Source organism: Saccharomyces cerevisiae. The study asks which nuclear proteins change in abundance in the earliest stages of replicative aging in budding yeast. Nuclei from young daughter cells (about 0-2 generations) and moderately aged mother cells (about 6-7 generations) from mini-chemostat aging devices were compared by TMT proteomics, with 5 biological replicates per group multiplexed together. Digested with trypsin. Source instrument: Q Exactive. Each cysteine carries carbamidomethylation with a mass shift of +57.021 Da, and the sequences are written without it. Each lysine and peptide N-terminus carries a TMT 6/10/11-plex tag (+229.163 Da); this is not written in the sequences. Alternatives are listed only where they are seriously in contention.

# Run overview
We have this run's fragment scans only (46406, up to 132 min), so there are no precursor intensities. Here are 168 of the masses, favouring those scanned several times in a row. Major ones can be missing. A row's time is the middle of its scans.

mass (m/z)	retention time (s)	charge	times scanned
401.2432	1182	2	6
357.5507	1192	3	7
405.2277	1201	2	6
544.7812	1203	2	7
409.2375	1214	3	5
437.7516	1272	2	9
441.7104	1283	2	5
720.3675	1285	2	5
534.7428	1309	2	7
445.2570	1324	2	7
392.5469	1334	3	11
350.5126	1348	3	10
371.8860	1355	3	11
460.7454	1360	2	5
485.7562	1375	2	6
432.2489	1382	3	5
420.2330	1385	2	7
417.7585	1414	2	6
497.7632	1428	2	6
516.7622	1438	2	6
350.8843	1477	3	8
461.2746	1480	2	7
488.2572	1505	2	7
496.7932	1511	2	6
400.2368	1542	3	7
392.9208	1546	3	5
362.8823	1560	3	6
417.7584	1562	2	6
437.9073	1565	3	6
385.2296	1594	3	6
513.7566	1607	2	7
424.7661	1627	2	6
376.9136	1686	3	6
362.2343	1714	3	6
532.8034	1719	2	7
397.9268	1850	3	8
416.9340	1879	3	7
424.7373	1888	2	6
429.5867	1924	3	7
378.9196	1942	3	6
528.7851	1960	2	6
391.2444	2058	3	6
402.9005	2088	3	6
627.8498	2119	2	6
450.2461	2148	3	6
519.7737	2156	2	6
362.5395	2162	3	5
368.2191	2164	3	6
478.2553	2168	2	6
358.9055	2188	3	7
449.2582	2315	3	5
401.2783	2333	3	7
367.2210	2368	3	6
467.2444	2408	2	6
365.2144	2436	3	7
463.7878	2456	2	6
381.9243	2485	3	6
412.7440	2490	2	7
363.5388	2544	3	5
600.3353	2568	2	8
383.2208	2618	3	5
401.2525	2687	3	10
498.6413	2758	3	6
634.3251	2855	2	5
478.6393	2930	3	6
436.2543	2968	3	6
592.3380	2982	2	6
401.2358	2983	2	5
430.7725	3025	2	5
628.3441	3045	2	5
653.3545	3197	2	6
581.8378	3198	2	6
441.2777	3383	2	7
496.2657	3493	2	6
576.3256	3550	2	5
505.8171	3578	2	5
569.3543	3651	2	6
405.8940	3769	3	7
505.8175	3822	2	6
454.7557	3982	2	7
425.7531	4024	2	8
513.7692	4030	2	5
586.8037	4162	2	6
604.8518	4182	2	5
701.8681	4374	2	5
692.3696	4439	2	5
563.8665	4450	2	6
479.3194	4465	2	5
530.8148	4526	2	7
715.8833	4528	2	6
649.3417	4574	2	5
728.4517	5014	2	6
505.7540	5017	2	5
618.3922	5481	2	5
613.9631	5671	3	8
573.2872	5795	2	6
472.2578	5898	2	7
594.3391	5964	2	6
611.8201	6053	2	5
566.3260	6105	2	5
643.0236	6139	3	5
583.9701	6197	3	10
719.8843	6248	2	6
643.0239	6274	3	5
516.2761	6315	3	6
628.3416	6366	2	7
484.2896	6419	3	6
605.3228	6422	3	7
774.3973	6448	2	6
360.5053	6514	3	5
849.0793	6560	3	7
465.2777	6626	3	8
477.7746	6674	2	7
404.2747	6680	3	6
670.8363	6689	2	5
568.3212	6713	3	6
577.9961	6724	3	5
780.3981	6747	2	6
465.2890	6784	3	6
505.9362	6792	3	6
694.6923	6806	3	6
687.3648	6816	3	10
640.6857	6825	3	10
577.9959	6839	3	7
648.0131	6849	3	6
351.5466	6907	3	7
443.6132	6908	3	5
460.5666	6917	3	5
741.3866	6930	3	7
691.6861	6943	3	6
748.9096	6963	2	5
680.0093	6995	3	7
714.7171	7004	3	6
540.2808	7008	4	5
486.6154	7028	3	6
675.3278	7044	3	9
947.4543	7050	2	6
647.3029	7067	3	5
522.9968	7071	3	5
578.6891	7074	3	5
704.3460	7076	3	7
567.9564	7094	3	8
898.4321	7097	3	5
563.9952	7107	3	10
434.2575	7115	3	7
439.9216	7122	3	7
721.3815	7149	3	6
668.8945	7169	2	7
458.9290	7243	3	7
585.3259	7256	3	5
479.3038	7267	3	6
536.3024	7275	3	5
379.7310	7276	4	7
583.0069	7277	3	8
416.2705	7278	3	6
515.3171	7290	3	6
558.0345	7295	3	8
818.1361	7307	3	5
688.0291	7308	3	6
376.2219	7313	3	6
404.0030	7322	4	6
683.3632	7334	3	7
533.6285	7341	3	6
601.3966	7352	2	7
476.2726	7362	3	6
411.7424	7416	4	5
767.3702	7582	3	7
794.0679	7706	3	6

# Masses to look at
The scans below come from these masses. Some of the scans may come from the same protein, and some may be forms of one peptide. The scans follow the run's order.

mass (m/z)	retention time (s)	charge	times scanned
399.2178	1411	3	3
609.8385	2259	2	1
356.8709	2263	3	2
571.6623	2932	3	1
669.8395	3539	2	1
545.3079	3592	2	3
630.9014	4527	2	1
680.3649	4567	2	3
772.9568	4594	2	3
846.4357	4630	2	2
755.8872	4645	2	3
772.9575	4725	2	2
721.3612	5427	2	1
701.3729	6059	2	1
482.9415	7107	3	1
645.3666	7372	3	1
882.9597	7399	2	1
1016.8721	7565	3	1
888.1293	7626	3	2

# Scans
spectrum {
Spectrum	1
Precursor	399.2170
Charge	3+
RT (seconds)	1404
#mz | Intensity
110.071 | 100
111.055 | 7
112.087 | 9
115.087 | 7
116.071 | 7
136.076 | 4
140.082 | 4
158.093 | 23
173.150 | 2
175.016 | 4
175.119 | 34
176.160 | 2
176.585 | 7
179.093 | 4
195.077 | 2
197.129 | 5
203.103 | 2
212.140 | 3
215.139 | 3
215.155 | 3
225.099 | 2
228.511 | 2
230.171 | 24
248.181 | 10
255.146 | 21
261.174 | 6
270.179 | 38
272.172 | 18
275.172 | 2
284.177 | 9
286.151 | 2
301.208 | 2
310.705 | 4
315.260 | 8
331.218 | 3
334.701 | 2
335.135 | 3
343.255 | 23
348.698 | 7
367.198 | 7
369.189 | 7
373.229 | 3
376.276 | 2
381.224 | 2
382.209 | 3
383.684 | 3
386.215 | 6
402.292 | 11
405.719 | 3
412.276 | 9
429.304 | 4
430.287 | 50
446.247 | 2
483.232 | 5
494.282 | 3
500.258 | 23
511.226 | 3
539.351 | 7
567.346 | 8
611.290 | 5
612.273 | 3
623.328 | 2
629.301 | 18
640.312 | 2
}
Ranked matches:
1. LSHENNPR (firm, 99%)
Source protein: Fatty aldehyde dehydrogenase HFD1 (HFD1, Q04458)
Peak assignments: 175.12 [y1], 272.17 [y2], 386.22 [y3], 500.26 [y4], 629.30 [y5], 383.68 [y6²⁺], 343.26 [b1], 430.29 [b2], 567.35 [b3], 284.18 [b3²⁺], 348.70 [b4²⁺], 405.72 [b5²⁺], 158.09 [y1-NH3], 255.15 [y2-NH3], 369.19 [y3-NH3], 483.23 [y4-NH3], 611.29 [y5-H2O], 612.27 [y5-NH3], 412.28 [b2-H2O], 275.17 [b3-H2O²⁺], 315.26 [a1], 402.29 [a2], 539.35 [a3], 225.10 [SH internal], 110.07 [imm H], 112.09 [imm R-NH3], 230.17 [intact tag]

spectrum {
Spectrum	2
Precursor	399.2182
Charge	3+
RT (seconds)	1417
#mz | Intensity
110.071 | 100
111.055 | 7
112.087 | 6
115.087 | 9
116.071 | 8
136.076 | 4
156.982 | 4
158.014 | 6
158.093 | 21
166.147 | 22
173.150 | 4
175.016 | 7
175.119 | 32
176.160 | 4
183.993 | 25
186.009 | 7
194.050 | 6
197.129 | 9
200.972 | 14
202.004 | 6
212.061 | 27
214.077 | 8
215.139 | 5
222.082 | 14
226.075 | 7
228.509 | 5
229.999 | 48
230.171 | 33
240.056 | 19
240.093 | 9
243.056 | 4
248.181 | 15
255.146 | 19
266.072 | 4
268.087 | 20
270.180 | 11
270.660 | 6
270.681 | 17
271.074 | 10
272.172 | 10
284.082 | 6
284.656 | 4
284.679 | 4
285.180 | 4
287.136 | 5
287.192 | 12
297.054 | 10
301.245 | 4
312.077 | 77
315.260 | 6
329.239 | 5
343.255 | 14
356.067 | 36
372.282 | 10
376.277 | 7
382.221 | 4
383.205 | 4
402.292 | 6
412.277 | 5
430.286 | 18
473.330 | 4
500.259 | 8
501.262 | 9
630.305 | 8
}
Same precursor as scan 1 and at about the same time. The peaks in common include that scan's b1, b2, y1, y2 and y4.
Ranked matches:
1. LSHENNPR (firm, 98%)
Source protein: Fatty aldehyde dehydrogenase HFD1 (HFD1, Q04458)
Peak assignments: 175.12 [y1], 272.17 [y2], 500.26 [y4], 343.26 [b1], 430.29 [b2], 158.09 [y1-NH3], 255.15 [y2-NH3], 412.28 [b2-H2O], 315.26 [a1], 402.29 [a2], 110.07 [imm H], 112.09 [imm R-NH3], 230.17 [intact tag]

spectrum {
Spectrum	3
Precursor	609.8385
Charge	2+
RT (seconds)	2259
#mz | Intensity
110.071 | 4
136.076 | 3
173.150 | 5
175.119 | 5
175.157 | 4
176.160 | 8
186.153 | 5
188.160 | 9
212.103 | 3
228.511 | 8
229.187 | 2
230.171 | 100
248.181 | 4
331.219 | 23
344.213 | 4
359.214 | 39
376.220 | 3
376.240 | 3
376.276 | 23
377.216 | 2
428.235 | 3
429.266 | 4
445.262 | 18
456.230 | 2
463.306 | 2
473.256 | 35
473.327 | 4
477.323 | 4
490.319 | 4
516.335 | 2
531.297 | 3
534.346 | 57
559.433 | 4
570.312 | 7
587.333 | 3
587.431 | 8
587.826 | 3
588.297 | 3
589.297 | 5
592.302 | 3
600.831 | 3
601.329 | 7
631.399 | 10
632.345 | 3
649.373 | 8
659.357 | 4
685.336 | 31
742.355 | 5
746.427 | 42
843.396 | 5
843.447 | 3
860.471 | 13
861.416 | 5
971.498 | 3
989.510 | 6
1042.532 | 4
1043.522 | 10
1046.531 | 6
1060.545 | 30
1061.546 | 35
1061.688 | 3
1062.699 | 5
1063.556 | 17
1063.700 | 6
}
Ranked matches:
1. ENPDGTK (firm, 99%)
Source protein: Amidophosphoribosyltransferase (ADE4, P04046)
Peak assignments: 376.28 [y1], 477.32 [y2], 534.35 [y3], 649.37 [y4], 746.43 [y5], 860.47 [y6], 359.21 [b1], 473.26 [b2], 570.31 [b3], 685.34 [b4], 742.36 [b5], 516.34 [y3-H2O], 632.35 [y4-NH3], 843.45 [y6-NH3], 456.23 [b2-NH3], 331.22 [a1], 445.26 [a2], 600.83 [precursor-H2O²⁺], 601.33 [precursor-NH3²⁺], 212.10 [NP internal], 230.17 [intact tag]

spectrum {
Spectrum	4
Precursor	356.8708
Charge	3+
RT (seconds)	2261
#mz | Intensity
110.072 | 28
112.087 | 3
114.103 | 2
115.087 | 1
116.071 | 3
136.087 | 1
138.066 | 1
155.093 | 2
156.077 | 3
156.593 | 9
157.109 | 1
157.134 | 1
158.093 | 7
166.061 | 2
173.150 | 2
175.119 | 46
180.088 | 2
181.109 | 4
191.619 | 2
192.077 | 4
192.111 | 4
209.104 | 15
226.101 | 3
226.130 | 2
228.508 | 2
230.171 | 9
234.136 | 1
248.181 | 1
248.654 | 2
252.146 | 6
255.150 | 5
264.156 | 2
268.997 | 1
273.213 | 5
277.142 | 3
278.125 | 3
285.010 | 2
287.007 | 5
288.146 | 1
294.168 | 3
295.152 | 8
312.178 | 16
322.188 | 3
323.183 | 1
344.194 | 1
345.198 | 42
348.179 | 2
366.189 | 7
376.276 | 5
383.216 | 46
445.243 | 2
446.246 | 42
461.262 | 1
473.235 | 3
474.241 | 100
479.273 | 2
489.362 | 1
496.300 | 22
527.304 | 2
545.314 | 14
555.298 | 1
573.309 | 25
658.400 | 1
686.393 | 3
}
Ranked matches:
1. DEVLAHR (firm, 99%)
Source protein: DNA-directed RNA polymerases I and III subunit RPAC1 (RPC40, P07703)
Peak assignments: 175.12 [y1], 312.18 [y2], 156.59 [y2²⁺], 383.22 [y3], 192.11 [y3²⁺], 496.30 [y4], 248.65 [y4²⁺], 345.20 [b1], 474.24 [b2], 573.31 [b3], 686.39 [b4], 157.11 [y1-H2O], 158.09 [y1-NH3], 294.17 [y2-H2O], 295.15 [y2-NH3], 366.19 [y3-NH3], 479.27 [y4-NH3], 555.30 [b3-H2O], 446.25 [a2], 545.31 [a3], 658.40 [a4], 181.11 [AH-CO internal], 209.10 [AH internal], 322.19 [LAH internal], 110.07 [imm H], 112.09 [imm R-NH3], 230.17 [intact tag]

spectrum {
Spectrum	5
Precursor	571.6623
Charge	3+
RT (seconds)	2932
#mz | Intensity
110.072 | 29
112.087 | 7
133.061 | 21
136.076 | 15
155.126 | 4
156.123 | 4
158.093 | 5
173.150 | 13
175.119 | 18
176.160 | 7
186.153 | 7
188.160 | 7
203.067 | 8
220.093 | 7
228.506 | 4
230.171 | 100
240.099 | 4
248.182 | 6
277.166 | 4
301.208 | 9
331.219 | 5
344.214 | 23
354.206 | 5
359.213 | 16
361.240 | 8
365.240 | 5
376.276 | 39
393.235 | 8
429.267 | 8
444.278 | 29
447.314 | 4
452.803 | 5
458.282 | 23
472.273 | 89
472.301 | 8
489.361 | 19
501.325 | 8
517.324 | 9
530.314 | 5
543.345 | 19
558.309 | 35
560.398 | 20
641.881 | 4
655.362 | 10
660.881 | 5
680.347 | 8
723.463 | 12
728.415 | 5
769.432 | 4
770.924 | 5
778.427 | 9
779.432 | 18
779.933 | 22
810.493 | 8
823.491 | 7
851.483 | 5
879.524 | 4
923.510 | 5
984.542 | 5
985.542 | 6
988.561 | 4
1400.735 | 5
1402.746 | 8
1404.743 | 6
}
Ranked matches:
1. YTADEGNKK (good, 90%)
Source protein: Actin-related protein 4 (ARP4, P80428)
Peak assignments: 376.28 [y1], 452.80 [y4²⁺], 517.32 [y5²⁺], 660.88 [y8²⁺], 393.24 [b1], 680.35 [b4], 365.24 [a1], 136.08 [imm Y], 230.17 [intact tag]

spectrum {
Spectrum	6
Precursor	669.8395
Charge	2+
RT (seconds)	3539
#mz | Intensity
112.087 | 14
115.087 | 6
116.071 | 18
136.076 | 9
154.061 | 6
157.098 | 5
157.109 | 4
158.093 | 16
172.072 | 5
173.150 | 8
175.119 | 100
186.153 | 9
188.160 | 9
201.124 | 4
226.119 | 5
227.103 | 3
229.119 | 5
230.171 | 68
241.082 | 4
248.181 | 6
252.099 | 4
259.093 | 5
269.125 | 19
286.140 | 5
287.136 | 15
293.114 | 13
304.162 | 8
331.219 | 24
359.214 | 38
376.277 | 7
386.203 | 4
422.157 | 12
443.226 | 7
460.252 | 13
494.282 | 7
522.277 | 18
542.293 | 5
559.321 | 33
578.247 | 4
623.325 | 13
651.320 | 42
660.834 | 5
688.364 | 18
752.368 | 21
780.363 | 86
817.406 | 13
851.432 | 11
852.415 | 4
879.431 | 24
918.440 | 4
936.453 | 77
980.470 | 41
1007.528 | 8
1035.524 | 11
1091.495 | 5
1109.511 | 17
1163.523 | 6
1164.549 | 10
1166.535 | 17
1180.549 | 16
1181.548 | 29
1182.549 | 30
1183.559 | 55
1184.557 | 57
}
Ranked matches:
1. EYEEVGVER (firm, 99%)
Source protein: Actin-related protein 4 (ARP4, P80428)
Peak assignments: 175.12 [y1], 304.16 [y2], 460.25 [y4], 559.32 [y5], 688.36 [y6], 817.41 [y7], 980.47 [y8], 359.21 [b1], 522.28 [b2], 651.32 [b3], 780.36 [b4], 879.43 [b5], 936.45 [b6], 1035.52 [b7], 157.11 [y1-H2O], 158.09 [y1-NH3], 287.14 [y2-NH3], 386.20 [y3-NH3], 443.23 [y4-NH3], 542.29 [y5-NH3], 918.44 [b6-H2O], 331.22 [a1], 494.28 [a2], 623.33 [a3], 752.37 [a4], 851.43 [a5], 1007.53 [a7], 660.83 [precursor-H2O²⁺], 157.10 [VG internal], 201.12 [EV-CO internal], 229.12 [EV internal], 241.08 [EE-H2O internal], 259.09 [EE internal], 286.14 [EVG internal], 293.11 [YE internal], 422.16 [YEE internal], 112.09 [imm R-NH3], 136.08 [imm Y], 230.17 [intact tag]

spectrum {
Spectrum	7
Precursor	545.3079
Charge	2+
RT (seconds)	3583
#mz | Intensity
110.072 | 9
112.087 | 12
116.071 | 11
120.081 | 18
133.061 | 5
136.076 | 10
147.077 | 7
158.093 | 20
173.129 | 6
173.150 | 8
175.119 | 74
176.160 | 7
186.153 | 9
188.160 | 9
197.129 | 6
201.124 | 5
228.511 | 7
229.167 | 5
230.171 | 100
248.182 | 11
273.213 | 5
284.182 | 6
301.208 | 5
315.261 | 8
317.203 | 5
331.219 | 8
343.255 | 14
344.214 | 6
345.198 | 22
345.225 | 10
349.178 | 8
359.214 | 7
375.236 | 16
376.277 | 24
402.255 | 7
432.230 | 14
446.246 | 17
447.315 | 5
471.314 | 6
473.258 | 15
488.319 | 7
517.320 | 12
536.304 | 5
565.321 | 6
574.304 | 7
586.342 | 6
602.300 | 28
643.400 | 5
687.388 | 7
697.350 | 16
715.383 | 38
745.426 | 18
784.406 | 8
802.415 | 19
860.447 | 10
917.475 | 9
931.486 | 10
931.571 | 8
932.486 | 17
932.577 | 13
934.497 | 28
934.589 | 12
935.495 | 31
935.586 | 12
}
Ranked matches:
1. DQELSLR (good, 95%)
Source protein: Protein TRI1 (TRI1, Q05024)
Peak assignments: 175.12 [y1], 375.24 [y3], 488.32 [y4], 745.43 [y6], 345.20 [b1], 473.26 [b2], 602.30 [b3], 715.38 [b4], 802.42 [b5], 158.09 [y1-NH3], 784.41 [b5-H2O], 317.20 [a1], 574.30 [a3], 687.39 [a4], 536.30 [precursor-H2O²⁺], 112.09 [imm R-NH3], 230.17 [intact tag]

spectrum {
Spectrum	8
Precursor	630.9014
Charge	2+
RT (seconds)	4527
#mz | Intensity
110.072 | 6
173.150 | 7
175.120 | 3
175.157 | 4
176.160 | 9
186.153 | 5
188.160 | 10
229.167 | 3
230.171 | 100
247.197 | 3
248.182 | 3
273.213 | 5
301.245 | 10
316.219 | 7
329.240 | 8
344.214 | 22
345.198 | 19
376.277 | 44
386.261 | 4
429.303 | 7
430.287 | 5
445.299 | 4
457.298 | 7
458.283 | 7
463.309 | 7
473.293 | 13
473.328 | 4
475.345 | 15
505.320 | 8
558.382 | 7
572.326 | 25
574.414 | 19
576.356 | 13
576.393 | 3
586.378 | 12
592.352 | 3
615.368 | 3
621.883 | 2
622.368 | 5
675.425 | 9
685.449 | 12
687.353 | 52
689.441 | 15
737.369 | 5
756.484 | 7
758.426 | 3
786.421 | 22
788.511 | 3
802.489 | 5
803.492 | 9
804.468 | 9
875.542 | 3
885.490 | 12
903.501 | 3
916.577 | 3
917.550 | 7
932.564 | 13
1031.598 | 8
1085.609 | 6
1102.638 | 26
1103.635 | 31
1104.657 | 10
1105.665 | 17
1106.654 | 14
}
Ranked matches:
1. VGSIVAEK (firm, 99%)
Source protein: Fatty aldehyde dehydrogenase HFD1 (HFD1, Q04458)
Peak assignments: 376.28 [y1], 505.32 [y2], 576.36 [y3], 675.43 [y4], 788.51 [y5], 875.54 [y6], 932.56 [y7], 329.24 [b1], 386.26 [b2], 473.29 [b3], 586.38 [b4], 685.45 [b5], 756.48 [b6], 301.25 [a1], 445.30 [a3], 558.38 [a4], 230.17 [intact tag]

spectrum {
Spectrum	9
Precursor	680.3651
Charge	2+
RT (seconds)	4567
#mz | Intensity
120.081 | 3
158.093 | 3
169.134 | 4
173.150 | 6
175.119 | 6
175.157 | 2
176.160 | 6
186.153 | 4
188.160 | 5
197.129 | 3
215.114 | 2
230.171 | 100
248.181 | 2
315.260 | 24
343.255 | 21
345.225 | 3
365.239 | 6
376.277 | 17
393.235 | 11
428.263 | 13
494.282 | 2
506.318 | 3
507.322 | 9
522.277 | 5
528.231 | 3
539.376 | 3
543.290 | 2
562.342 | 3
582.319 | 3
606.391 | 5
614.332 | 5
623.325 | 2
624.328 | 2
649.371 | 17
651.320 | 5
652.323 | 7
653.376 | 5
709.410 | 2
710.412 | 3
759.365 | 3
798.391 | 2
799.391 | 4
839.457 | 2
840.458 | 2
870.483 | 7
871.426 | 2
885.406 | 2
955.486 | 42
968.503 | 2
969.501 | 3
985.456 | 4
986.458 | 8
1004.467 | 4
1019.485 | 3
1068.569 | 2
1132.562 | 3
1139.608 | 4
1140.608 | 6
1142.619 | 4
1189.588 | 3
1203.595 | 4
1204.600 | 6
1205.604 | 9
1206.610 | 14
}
Ranked matches:
1. YEEFADK (good, 90%)
Source protein: DNA-directed RNA polymerases I and III subunit RPAC1 (RPC40, P07703)
Peak assignments: 376.28 [y1], 562.34 [y3], 709.41 [y4], 393.24 [b1], 522.28 [b2], 651.32 [b3], 798.39 [b4], 365.24 [a1], 494.28 [a2], 623.33 [a3], 120.08 [imm F], 230.17 [intact tag]

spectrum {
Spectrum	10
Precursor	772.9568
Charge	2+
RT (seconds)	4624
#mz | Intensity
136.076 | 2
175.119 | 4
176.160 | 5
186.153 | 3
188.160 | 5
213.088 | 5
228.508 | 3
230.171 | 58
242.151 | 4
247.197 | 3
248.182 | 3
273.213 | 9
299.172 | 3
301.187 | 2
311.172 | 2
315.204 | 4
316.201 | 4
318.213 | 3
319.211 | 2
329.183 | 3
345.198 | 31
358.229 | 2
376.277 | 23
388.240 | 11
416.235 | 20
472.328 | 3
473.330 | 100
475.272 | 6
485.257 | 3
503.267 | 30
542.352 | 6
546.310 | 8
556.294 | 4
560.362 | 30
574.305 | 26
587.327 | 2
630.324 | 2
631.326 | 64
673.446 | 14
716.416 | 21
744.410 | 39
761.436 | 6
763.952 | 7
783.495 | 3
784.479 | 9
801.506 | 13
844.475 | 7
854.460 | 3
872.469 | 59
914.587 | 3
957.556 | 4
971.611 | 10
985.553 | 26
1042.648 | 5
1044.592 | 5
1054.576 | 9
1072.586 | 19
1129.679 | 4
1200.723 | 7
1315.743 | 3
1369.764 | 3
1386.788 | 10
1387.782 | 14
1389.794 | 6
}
Ranked matches:
1. SEQGILNTPK (good, 95%)
Source protein: SED5-binding protein 2 (SFB2, P53953)
Peak assignments: 376.28 [y1], 473.33 [y2], 801.51 [y5], 914.59 [y6], 971.61 [y7], 574.31 [b3], 631.33 [b4], 744.41 [b5], 1072.59 [b8], 783.50 [y5-H2O], 784.48 [y5-NH3], 556.29 [b3-H2O], 1054.58 [b8-H2O], 546.31 [a3], 716.42 [a5], 1044.59 [a8], 763.95 [precursor-H2O²⁺], 299.17 [QGI internal], 311.17 [LNT-H2O internal], 329.18 [LNT internal], 230.17 [intact tag]

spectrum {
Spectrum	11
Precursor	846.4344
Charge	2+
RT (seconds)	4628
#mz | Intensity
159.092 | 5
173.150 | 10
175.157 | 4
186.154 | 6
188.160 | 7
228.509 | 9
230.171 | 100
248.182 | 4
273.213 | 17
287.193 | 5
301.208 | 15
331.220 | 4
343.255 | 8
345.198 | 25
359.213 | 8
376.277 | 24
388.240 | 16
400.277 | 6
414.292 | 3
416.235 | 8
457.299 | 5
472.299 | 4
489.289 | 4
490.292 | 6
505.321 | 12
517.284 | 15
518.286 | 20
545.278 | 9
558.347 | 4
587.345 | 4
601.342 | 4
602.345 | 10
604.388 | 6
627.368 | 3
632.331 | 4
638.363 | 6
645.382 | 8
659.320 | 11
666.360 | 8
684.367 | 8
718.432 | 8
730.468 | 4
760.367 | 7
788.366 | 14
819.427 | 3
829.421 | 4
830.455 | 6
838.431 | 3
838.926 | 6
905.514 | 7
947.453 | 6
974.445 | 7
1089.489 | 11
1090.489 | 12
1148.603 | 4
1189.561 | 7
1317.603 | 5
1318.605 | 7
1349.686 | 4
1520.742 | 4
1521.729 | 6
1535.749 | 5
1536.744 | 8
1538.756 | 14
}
Ranked matches:
1. DAENEWNVEK (firm, 99%)
Source protein: DNA-directed RNA polymerases I and III subunit RPAC1 (RPC40, P07703)
Peak assignments: 376.28 [y1], 505.32 [y2], 604.39 [y3], 718.43 [y4], 517.28 [y6²⁺], 345.20 [b1], 416.24 [b2], 545.28 [b3], 659.32 [b4], 788.37 [b5], 974.45 [b6], 388.24 [a2], 760.37 [a5], 159.09 [imm W], 230.17 [intact tag]

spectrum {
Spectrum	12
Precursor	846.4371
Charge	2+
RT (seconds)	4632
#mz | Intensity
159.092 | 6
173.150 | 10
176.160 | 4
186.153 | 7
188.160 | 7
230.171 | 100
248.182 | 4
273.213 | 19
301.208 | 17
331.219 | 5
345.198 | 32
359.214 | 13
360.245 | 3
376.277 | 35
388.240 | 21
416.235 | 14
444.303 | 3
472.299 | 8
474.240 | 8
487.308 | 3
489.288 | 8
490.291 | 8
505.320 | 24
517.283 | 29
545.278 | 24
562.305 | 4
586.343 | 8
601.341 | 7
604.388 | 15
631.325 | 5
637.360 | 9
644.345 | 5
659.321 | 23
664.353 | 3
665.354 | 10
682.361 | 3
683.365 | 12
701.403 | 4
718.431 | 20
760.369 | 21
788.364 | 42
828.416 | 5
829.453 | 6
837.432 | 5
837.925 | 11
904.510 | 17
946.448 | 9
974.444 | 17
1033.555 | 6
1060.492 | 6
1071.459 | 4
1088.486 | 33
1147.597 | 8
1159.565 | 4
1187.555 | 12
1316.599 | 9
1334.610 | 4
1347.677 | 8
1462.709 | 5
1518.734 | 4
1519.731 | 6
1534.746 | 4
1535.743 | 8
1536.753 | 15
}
Same precursor as scan 11 and at about the same time. Shared peaks include scan 11's b4, b5, b6, y1, y2, y3, y4 and y6²⁺.
Ranked matches:
1. DAENEWNVEK (firm, 99%)
Source protein: DNA-directed RNA polymerases I and III subunit RPAC1 (RPC40, P07703)
Peak assignments: 376.28 [y1], 505.32 [y2], 604.39 [y3], 718.43 [y4], 904.51 [y5], 1033.56 [y6], 517.28 [y6²⁺], 1147.60 [y7], 1347.68 [y9], 345.20 [b1], 416.24 [b2], 545.28 [b3], 659.32 [b4], 788.36 [b5], 974.44 [b6], 1088.49 [b7], 1187.56 [b8], 1316.60 [b9], 487.31 [y2-H2O], 701.40 [y4-NH3], 1071.46 [b7-NH3], 388.24 [a2], 631.33 [a4], 760.37 [a5], 946.45 [a6], 1060.49 [a7], 1159.57 [a8], 837.43 [precursor-H2O²⁺], 837.93 [precursor-NH3²⁺], 159.09 [imm W], 230.17 [intact tag]

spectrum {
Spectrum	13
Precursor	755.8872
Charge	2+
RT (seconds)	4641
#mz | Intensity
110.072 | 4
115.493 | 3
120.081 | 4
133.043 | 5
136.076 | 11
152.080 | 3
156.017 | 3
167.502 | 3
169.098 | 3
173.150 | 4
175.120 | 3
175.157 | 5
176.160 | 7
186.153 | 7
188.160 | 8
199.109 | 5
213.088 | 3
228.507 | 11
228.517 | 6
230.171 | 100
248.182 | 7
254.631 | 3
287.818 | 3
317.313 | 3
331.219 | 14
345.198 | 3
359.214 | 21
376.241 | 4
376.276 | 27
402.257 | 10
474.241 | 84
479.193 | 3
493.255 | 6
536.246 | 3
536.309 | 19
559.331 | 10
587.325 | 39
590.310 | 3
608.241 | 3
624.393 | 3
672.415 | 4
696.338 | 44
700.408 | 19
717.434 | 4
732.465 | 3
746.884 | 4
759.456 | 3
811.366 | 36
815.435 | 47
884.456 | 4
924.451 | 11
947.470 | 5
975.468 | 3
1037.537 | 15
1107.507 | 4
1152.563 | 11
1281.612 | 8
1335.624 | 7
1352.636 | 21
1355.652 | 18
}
Ranked matches:
1. EDLIDCCK (firm, 99%)
Source protein: Amidophosphoribosyltransferase (ADE4, P04046)
Peak assignments: 376.28 [y1], 536.31 [y2], 696.34 [y3], 811.37 [y4], 924.45 [y5], 1037.54 [y6], 1152.56 [y7], 359.21 [b1], 474.24 [b2], 587.33 [b3], 700.41 [b4], 815.44 [b5], 975.47 [b6], 331.22 [a1], 559.33 [a3], 672.42 [a4], 947.47 [a6], 746.88 [precursor-H2O²⁺], 133.04 [imm C(cam)], 230.17 [intact tag]

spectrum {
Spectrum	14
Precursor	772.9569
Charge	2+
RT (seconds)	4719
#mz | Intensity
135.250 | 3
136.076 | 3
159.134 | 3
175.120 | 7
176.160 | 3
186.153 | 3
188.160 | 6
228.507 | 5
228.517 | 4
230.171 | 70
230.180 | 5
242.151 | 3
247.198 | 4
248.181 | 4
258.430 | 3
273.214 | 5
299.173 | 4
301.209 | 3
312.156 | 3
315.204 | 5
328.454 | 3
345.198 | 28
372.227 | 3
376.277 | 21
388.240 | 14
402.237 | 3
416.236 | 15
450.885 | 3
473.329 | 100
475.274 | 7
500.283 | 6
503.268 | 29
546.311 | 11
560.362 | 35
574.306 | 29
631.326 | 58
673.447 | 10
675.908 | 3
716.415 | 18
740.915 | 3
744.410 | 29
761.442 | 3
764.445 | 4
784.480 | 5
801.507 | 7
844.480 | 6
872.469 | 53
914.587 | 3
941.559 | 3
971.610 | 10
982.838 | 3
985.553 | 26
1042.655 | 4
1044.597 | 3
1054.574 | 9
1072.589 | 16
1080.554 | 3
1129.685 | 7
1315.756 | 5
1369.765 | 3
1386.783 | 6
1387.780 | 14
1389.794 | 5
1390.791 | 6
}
Same precursor as scan 10, but 2 min later. Shared peaks include that scan's b4, b5, b8, y1, y2, y5, y6 and y7.
Ranked matches:
1. SEQGILNTPK (firm, 98%)
Source protein: SED5-binding protein 2 (SFB2, P53953)
Peak assignments: 376.28 [y1], 473.33 [y2], 801.51 [y5], 914.59 [y6], 971.61 [y7], 574.31 [b3], 631.33 [b4], 744.41 [b5], 1072.59 [b8], 784.48 [y5-NH3], 1054.57 [b8-H2O], 546.31 [a3], 716.42 [a5], 1044.60 [a8], 764.45 [precursor-NH3²⁺], 299.17 [QGI internal], 230.17 [intact tag]

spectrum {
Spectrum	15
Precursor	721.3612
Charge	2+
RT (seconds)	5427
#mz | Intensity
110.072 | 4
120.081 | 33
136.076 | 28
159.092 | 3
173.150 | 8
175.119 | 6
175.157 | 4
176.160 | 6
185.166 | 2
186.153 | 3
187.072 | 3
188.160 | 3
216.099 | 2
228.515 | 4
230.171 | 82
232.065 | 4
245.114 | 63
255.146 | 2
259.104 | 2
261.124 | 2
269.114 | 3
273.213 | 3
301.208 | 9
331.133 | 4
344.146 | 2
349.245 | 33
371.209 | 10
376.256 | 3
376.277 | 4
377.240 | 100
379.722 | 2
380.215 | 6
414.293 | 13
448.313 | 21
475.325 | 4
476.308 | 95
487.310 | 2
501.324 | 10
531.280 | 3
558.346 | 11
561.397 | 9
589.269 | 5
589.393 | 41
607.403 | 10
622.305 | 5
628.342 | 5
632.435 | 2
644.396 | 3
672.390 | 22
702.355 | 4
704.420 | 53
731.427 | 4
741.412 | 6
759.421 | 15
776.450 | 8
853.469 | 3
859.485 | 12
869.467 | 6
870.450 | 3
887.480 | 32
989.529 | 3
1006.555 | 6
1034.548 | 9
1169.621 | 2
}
Ranked matches:
1. EDDIPANWPR (good, 90%)
Source protein: Actin-related protein 4 (ARP4, P80428)
Peak assignments: 175.12 [y1], 853.47 [y7], 589.27 [b3], 702.36 [b4], 870.45 [b6], 255.15 [y2-NH3], 159.09 [imm W], 230.17 [intact tag]

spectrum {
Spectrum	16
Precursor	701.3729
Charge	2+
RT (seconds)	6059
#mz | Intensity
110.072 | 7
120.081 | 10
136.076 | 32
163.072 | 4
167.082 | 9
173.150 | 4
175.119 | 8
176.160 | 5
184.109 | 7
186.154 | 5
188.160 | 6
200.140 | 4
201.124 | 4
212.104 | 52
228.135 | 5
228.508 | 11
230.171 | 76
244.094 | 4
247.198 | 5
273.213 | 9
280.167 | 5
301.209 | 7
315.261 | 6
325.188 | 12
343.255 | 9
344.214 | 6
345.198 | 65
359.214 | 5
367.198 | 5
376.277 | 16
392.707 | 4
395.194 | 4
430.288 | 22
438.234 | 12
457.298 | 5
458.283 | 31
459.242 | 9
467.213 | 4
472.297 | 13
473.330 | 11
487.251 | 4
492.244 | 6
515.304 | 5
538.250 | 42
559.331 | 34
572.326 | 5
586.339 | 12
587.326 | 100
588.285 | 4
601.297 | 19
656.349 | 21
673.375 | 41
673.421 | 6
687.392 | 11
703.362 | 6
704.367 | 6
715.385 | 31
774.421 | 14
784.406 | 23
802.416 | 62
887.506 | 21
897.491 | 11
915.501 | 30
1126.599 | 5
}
Ranked matches:
1. LENESLPNLSG (good, 90%)
Source protein: Protein TRI1 (TRI1, Q05024)
Peak assignments: 163.07 [y2], 487.25 [y5], 343.26 [b1], 472.30 [b2], 586.34 [b3], 715.39 [b4], 802.42 [b5], 915.50 [b6], 1126.60 [b8], 784.41 [b5-H2O], 897.49 [b6-H2O], 315.26 [a1], 687.39 [a4], 774.42 [a5], 887.51 [a6], 325.19 [LPN internal], 230.17 [intact tag]

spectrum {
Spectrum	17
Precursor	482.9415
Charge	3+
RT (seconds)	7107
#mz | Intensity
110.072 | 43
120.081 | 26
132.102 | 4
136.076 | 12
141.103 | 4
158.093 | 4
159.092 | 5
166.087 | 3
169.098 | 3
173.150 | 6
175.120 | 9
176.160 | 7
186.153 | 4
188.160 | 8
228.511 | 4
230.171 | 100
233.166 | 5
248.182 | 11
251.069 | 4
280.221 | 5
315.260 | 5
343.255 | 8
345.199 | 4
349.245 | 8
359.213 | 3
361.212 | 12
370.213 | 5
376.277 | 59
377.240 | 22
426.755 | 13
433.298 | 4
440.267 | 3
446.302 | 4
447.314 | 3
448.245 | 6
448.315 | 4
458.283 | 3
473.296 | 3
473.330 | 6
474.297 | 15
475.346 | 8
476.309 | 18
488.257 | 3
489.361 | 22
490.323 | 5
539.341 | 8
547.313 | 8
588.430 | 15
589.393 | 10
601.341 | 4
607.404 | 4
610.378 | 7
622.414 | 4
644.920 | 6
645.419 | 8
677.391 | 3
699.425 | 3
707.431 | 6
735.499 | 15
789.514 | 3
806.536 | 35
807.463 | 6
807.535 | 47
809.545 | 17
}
Ranked matches:
1. MIHEPAYK (fair, 80%)
Source protein: Fatty aldehyde dehydrogenase HFD1 (HFD1, Q04458), if the peptide is right
Peak assignments: 376.28 [y1], 539.34 [y2], 610.38 [y3], 707.43 [y4], 361.21 [b1], 474.30 [b2], 446.30 [a2], 110.07 [imm H], 136.08 [imm Y], 230.17 [intact tag]

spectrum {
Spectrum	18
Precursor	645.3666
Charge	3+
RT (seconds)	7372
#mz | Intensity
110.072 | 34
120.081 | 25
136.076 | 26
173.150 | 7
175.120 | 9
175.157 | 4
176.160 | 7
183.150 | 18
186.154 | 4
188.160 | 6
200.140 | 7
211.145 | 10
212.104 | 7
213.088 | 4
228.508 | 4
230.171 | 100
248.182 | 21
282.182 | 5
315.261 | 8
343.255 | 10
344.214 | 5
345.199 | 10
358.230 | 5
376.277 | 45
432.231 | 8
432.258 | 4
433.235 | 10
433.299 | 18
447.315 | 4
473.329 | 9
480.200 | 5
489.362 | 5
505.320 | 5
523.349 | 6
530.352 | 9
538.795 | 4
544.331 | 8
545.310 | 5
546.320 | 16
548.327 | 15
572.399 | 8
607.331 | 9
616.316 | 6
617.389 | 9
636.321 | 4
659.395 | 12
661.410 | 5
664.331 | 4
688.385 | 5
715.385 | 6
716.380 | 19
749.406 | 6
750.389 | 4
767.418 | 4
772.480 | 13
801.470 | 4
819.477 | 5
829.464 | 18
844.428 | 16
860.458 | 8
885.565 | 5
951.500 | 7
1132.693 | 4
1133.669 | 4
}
Ranked matches:
1. NSVGELPIAYIDGK (firm, 99%)
Source protein: GPI ethanolamine phosphate transferase 1 (MCD4, P36051)
Peak assignments: 376.28 [y1], 433.30 [y2], 548.33 [y3], 661.41 [y4], 344.21 [b1], 716.38 [b5], 829.46 [b6], 688.39 [a5], 801.47 [a6], 282.18 [PIA internal], 136.08 [imm Y], 230.17 [intact tag]

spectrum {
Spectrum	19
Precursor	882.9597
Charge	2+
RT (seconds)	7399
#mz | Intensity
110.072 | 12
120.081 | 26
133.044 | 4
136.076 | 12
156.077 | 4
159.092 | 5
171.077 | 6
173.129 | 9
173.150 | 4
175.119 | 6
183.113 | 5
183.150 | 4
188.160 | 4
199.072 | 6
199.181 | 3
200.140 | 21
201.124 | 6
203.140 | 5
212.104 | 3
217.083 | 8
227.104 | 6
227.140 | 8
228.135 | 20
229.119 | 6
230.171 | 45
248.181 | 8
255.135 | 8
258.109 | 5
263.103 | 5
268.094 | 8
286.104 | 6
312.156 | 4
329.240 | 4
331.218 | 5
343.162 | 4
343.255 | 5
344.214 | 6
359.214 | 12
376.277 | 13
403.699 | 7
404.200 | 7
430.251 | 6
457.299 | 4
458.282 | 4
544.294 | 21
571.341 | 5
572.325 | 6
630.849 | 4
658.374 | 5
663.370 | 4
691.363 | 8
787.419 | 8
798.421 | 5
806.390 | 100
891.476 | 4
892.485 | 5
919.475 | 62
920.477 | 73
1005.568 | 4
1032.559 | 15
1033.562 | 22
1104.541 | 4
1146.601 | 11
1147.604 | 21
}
Ranked matches:
1. EANFDLINIDTSIA (firm, 99%)
Source protein: DNA-directed RNA polymerases I and III subunit RPAC1 (RPC40, P07703)
Peak assignments: 203.14 [y2], 359.21 [b1], 430.25 [b2], 544.29 [b3], 691.36 [b4], 806.39 [b5], 919.48 [b6], 1032.56 [b7], 1146.60 [b8], 331.22 [a1], 663.37 [a4], 891.48 [a6], 343.16 [NID internal], 120.08 [imm F], 230.17 [intact tag], 892.49 [a6 isotope]

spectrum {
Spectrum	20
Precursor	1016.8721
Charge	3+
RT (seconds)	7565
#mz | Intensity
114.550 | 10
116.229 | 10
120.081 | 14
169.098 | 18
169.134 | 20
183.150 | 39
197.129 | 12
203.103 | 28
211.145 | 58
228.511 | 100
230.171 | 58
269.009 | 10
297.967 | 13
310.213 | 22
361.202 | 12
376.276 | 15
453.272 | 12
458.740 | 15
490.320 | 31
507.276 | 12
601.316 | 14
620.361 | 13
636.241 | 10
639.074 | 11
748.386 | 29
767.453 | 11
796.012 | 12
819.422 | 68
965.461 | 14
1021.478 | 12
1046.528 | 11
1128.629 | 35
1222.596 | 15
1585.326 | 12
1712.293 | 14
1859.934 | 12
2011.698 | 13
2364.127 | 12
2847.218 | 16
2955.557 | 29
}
Ranked matches:
1. QENFAPVLPIIEYEDLDETINK (good, 90%)
Source protein: Fatty aldehyde dehydrogenase HFD1 (HFD1, Q04458)
Peak assignments: 376.28 [y1], 490.32 [y2], 601.32 [b3], 748.39 [b4], 819.42 [b5], 1128.63 [b8], 310.21 [PVL internal], 453.27 [PIIE internal], 120.08 [imm F], 230.17 [intact tag]

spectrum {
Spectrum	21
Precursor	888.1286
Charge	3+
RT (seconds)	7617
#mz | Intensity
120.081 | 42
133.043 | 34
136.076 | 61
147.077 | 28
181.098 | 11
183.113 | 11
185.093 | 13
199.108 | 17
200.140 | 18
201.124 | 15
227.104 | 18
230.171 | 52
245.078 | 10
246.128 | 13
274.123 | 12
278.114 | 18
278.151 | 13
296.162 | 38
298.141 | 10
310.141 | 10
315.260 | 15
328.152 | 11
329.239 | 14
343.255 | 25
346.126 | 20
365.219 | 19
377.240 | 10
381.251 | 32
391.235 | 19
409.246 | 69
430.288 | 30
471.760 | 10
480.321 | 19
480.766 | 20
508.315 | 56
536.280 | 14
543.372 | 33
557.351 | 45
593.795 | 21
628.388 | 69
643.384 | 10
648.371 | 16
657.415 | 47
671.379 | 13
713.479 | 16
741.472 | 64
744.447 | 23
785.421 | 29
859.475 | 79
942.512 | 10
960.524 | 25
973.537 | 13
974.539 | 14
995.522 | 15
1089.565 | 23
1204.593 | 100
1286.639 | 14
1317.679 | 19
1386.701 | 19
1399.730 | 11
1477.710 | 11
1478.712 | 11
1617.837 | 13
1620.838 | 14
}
Ranked matches:
1. ISINSDTEDLCLVPPTIVYNIG (firm, 99%)
Source protein: Fatty aldehyde dehydrogenase HFD1 (HFD1, Q04458)
Peak assignments: 973.54 [y9], 343.26 [b1], 430.29 [b2], 543.37 [b3], 657.42 [b4], 744.45 [b5], 859.48 [b6], 960.52 [b7], 1089.57 [b8], 1204.59 [b9], 1317.68 [b10], 1477.71 [b11], 942.51 [b7-H2O], 315.26 [a1], 278.15 [PPT-H2O internal], 296.16 [PPT internal], 346.13 [DTE internal], 409.25 [PPTI internal], 508.32 [PPTIV internal], 671.38 [PPTIVY internal], 133.04 [imm C(cam)], 136.08 [imm Y], 230.17 [intact tag], 974.54 [y9 isotope], 1478.71 [b11 isotope]

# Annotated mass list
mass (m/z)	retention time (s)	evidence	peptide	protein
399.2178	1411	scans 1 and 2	LSHENNPR	HFD1
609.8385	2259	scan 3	ENPDGTK	ADE4
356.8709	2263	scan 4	DEVLAHR	RPC40
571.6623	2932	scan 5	YTADEGNKK	ARP4
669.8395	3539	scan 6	EYEEVGVER	ARP4
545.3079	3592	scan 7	DQELSLR	TRI1
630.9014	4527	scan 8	VGSIVAEK	HFD1
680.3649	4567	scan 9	YEEFADK	RPC40
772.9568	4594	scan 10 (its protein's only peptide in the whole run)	SEQGILNTPK	SFB2 (rests on one peptide)
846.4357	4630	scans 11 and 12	DAENEWNVEK	RPC40
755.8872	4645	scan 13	EDLIDCCK	ADE4
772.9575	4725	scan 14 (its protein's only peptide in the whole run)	SEQGILNTPK	SFB2 (rests on one peptide)
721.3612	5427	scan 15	EDDIPANWPR	ARP4
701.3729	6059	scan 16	LENESLPNLSG	TRI1
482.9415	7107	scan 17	MIHEPAYK (uncertain)	HFD1, if the peptide is right
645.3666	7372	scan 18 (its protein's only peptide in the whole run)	NSVGELPIAYIDGK	MCD4 (rests on one peptide)
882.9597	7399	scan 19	EANFDLINIDTSIA	RPC40
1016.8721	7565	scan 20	QENFAPVLPIIEYEDLDETINK	HFD1
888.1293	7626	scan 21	ISINSDTEDLCLVPPTIVYNIG	HFD1

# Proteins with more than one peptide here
- Scans 1, 2, 8, 20 and 21: 4 peptides of Fatty aldehyde dehydrogenase HFD1 (HFD1, Q04458). These scans cover residues 35-42, 218-225, 339-360 and 368-389 of its 532 residues. Scan 17 may belong here too.
- Scans 3 and 13: 2 peptides of Amidophosphoribosyltransferase (ADE4, P04046). These scans cover residues 200-206 and 447-454 of its 510 residues.
- Scans 4, 9, 11, 12 and 19: 4 peptides of DNA-directed RNA polymerases I and III subunit RPAC1 (RPC40, P07703). These scans cover residues 26-35, 51-64, 94-100 and 282-288 of its 335 residues.
- Scans 5, 6 and 15: 3 peptides of Actin-related protein 4 (ARP4, P80428). These scans cover residues 47-55, 297-306 and 474-482 of its 489 residues.
- Scans 7 and 16: 2 peptides of Protein TRI1 (TRI1, Q05024). These scans cover residues 75-81 and 216-226 of its 226 residues.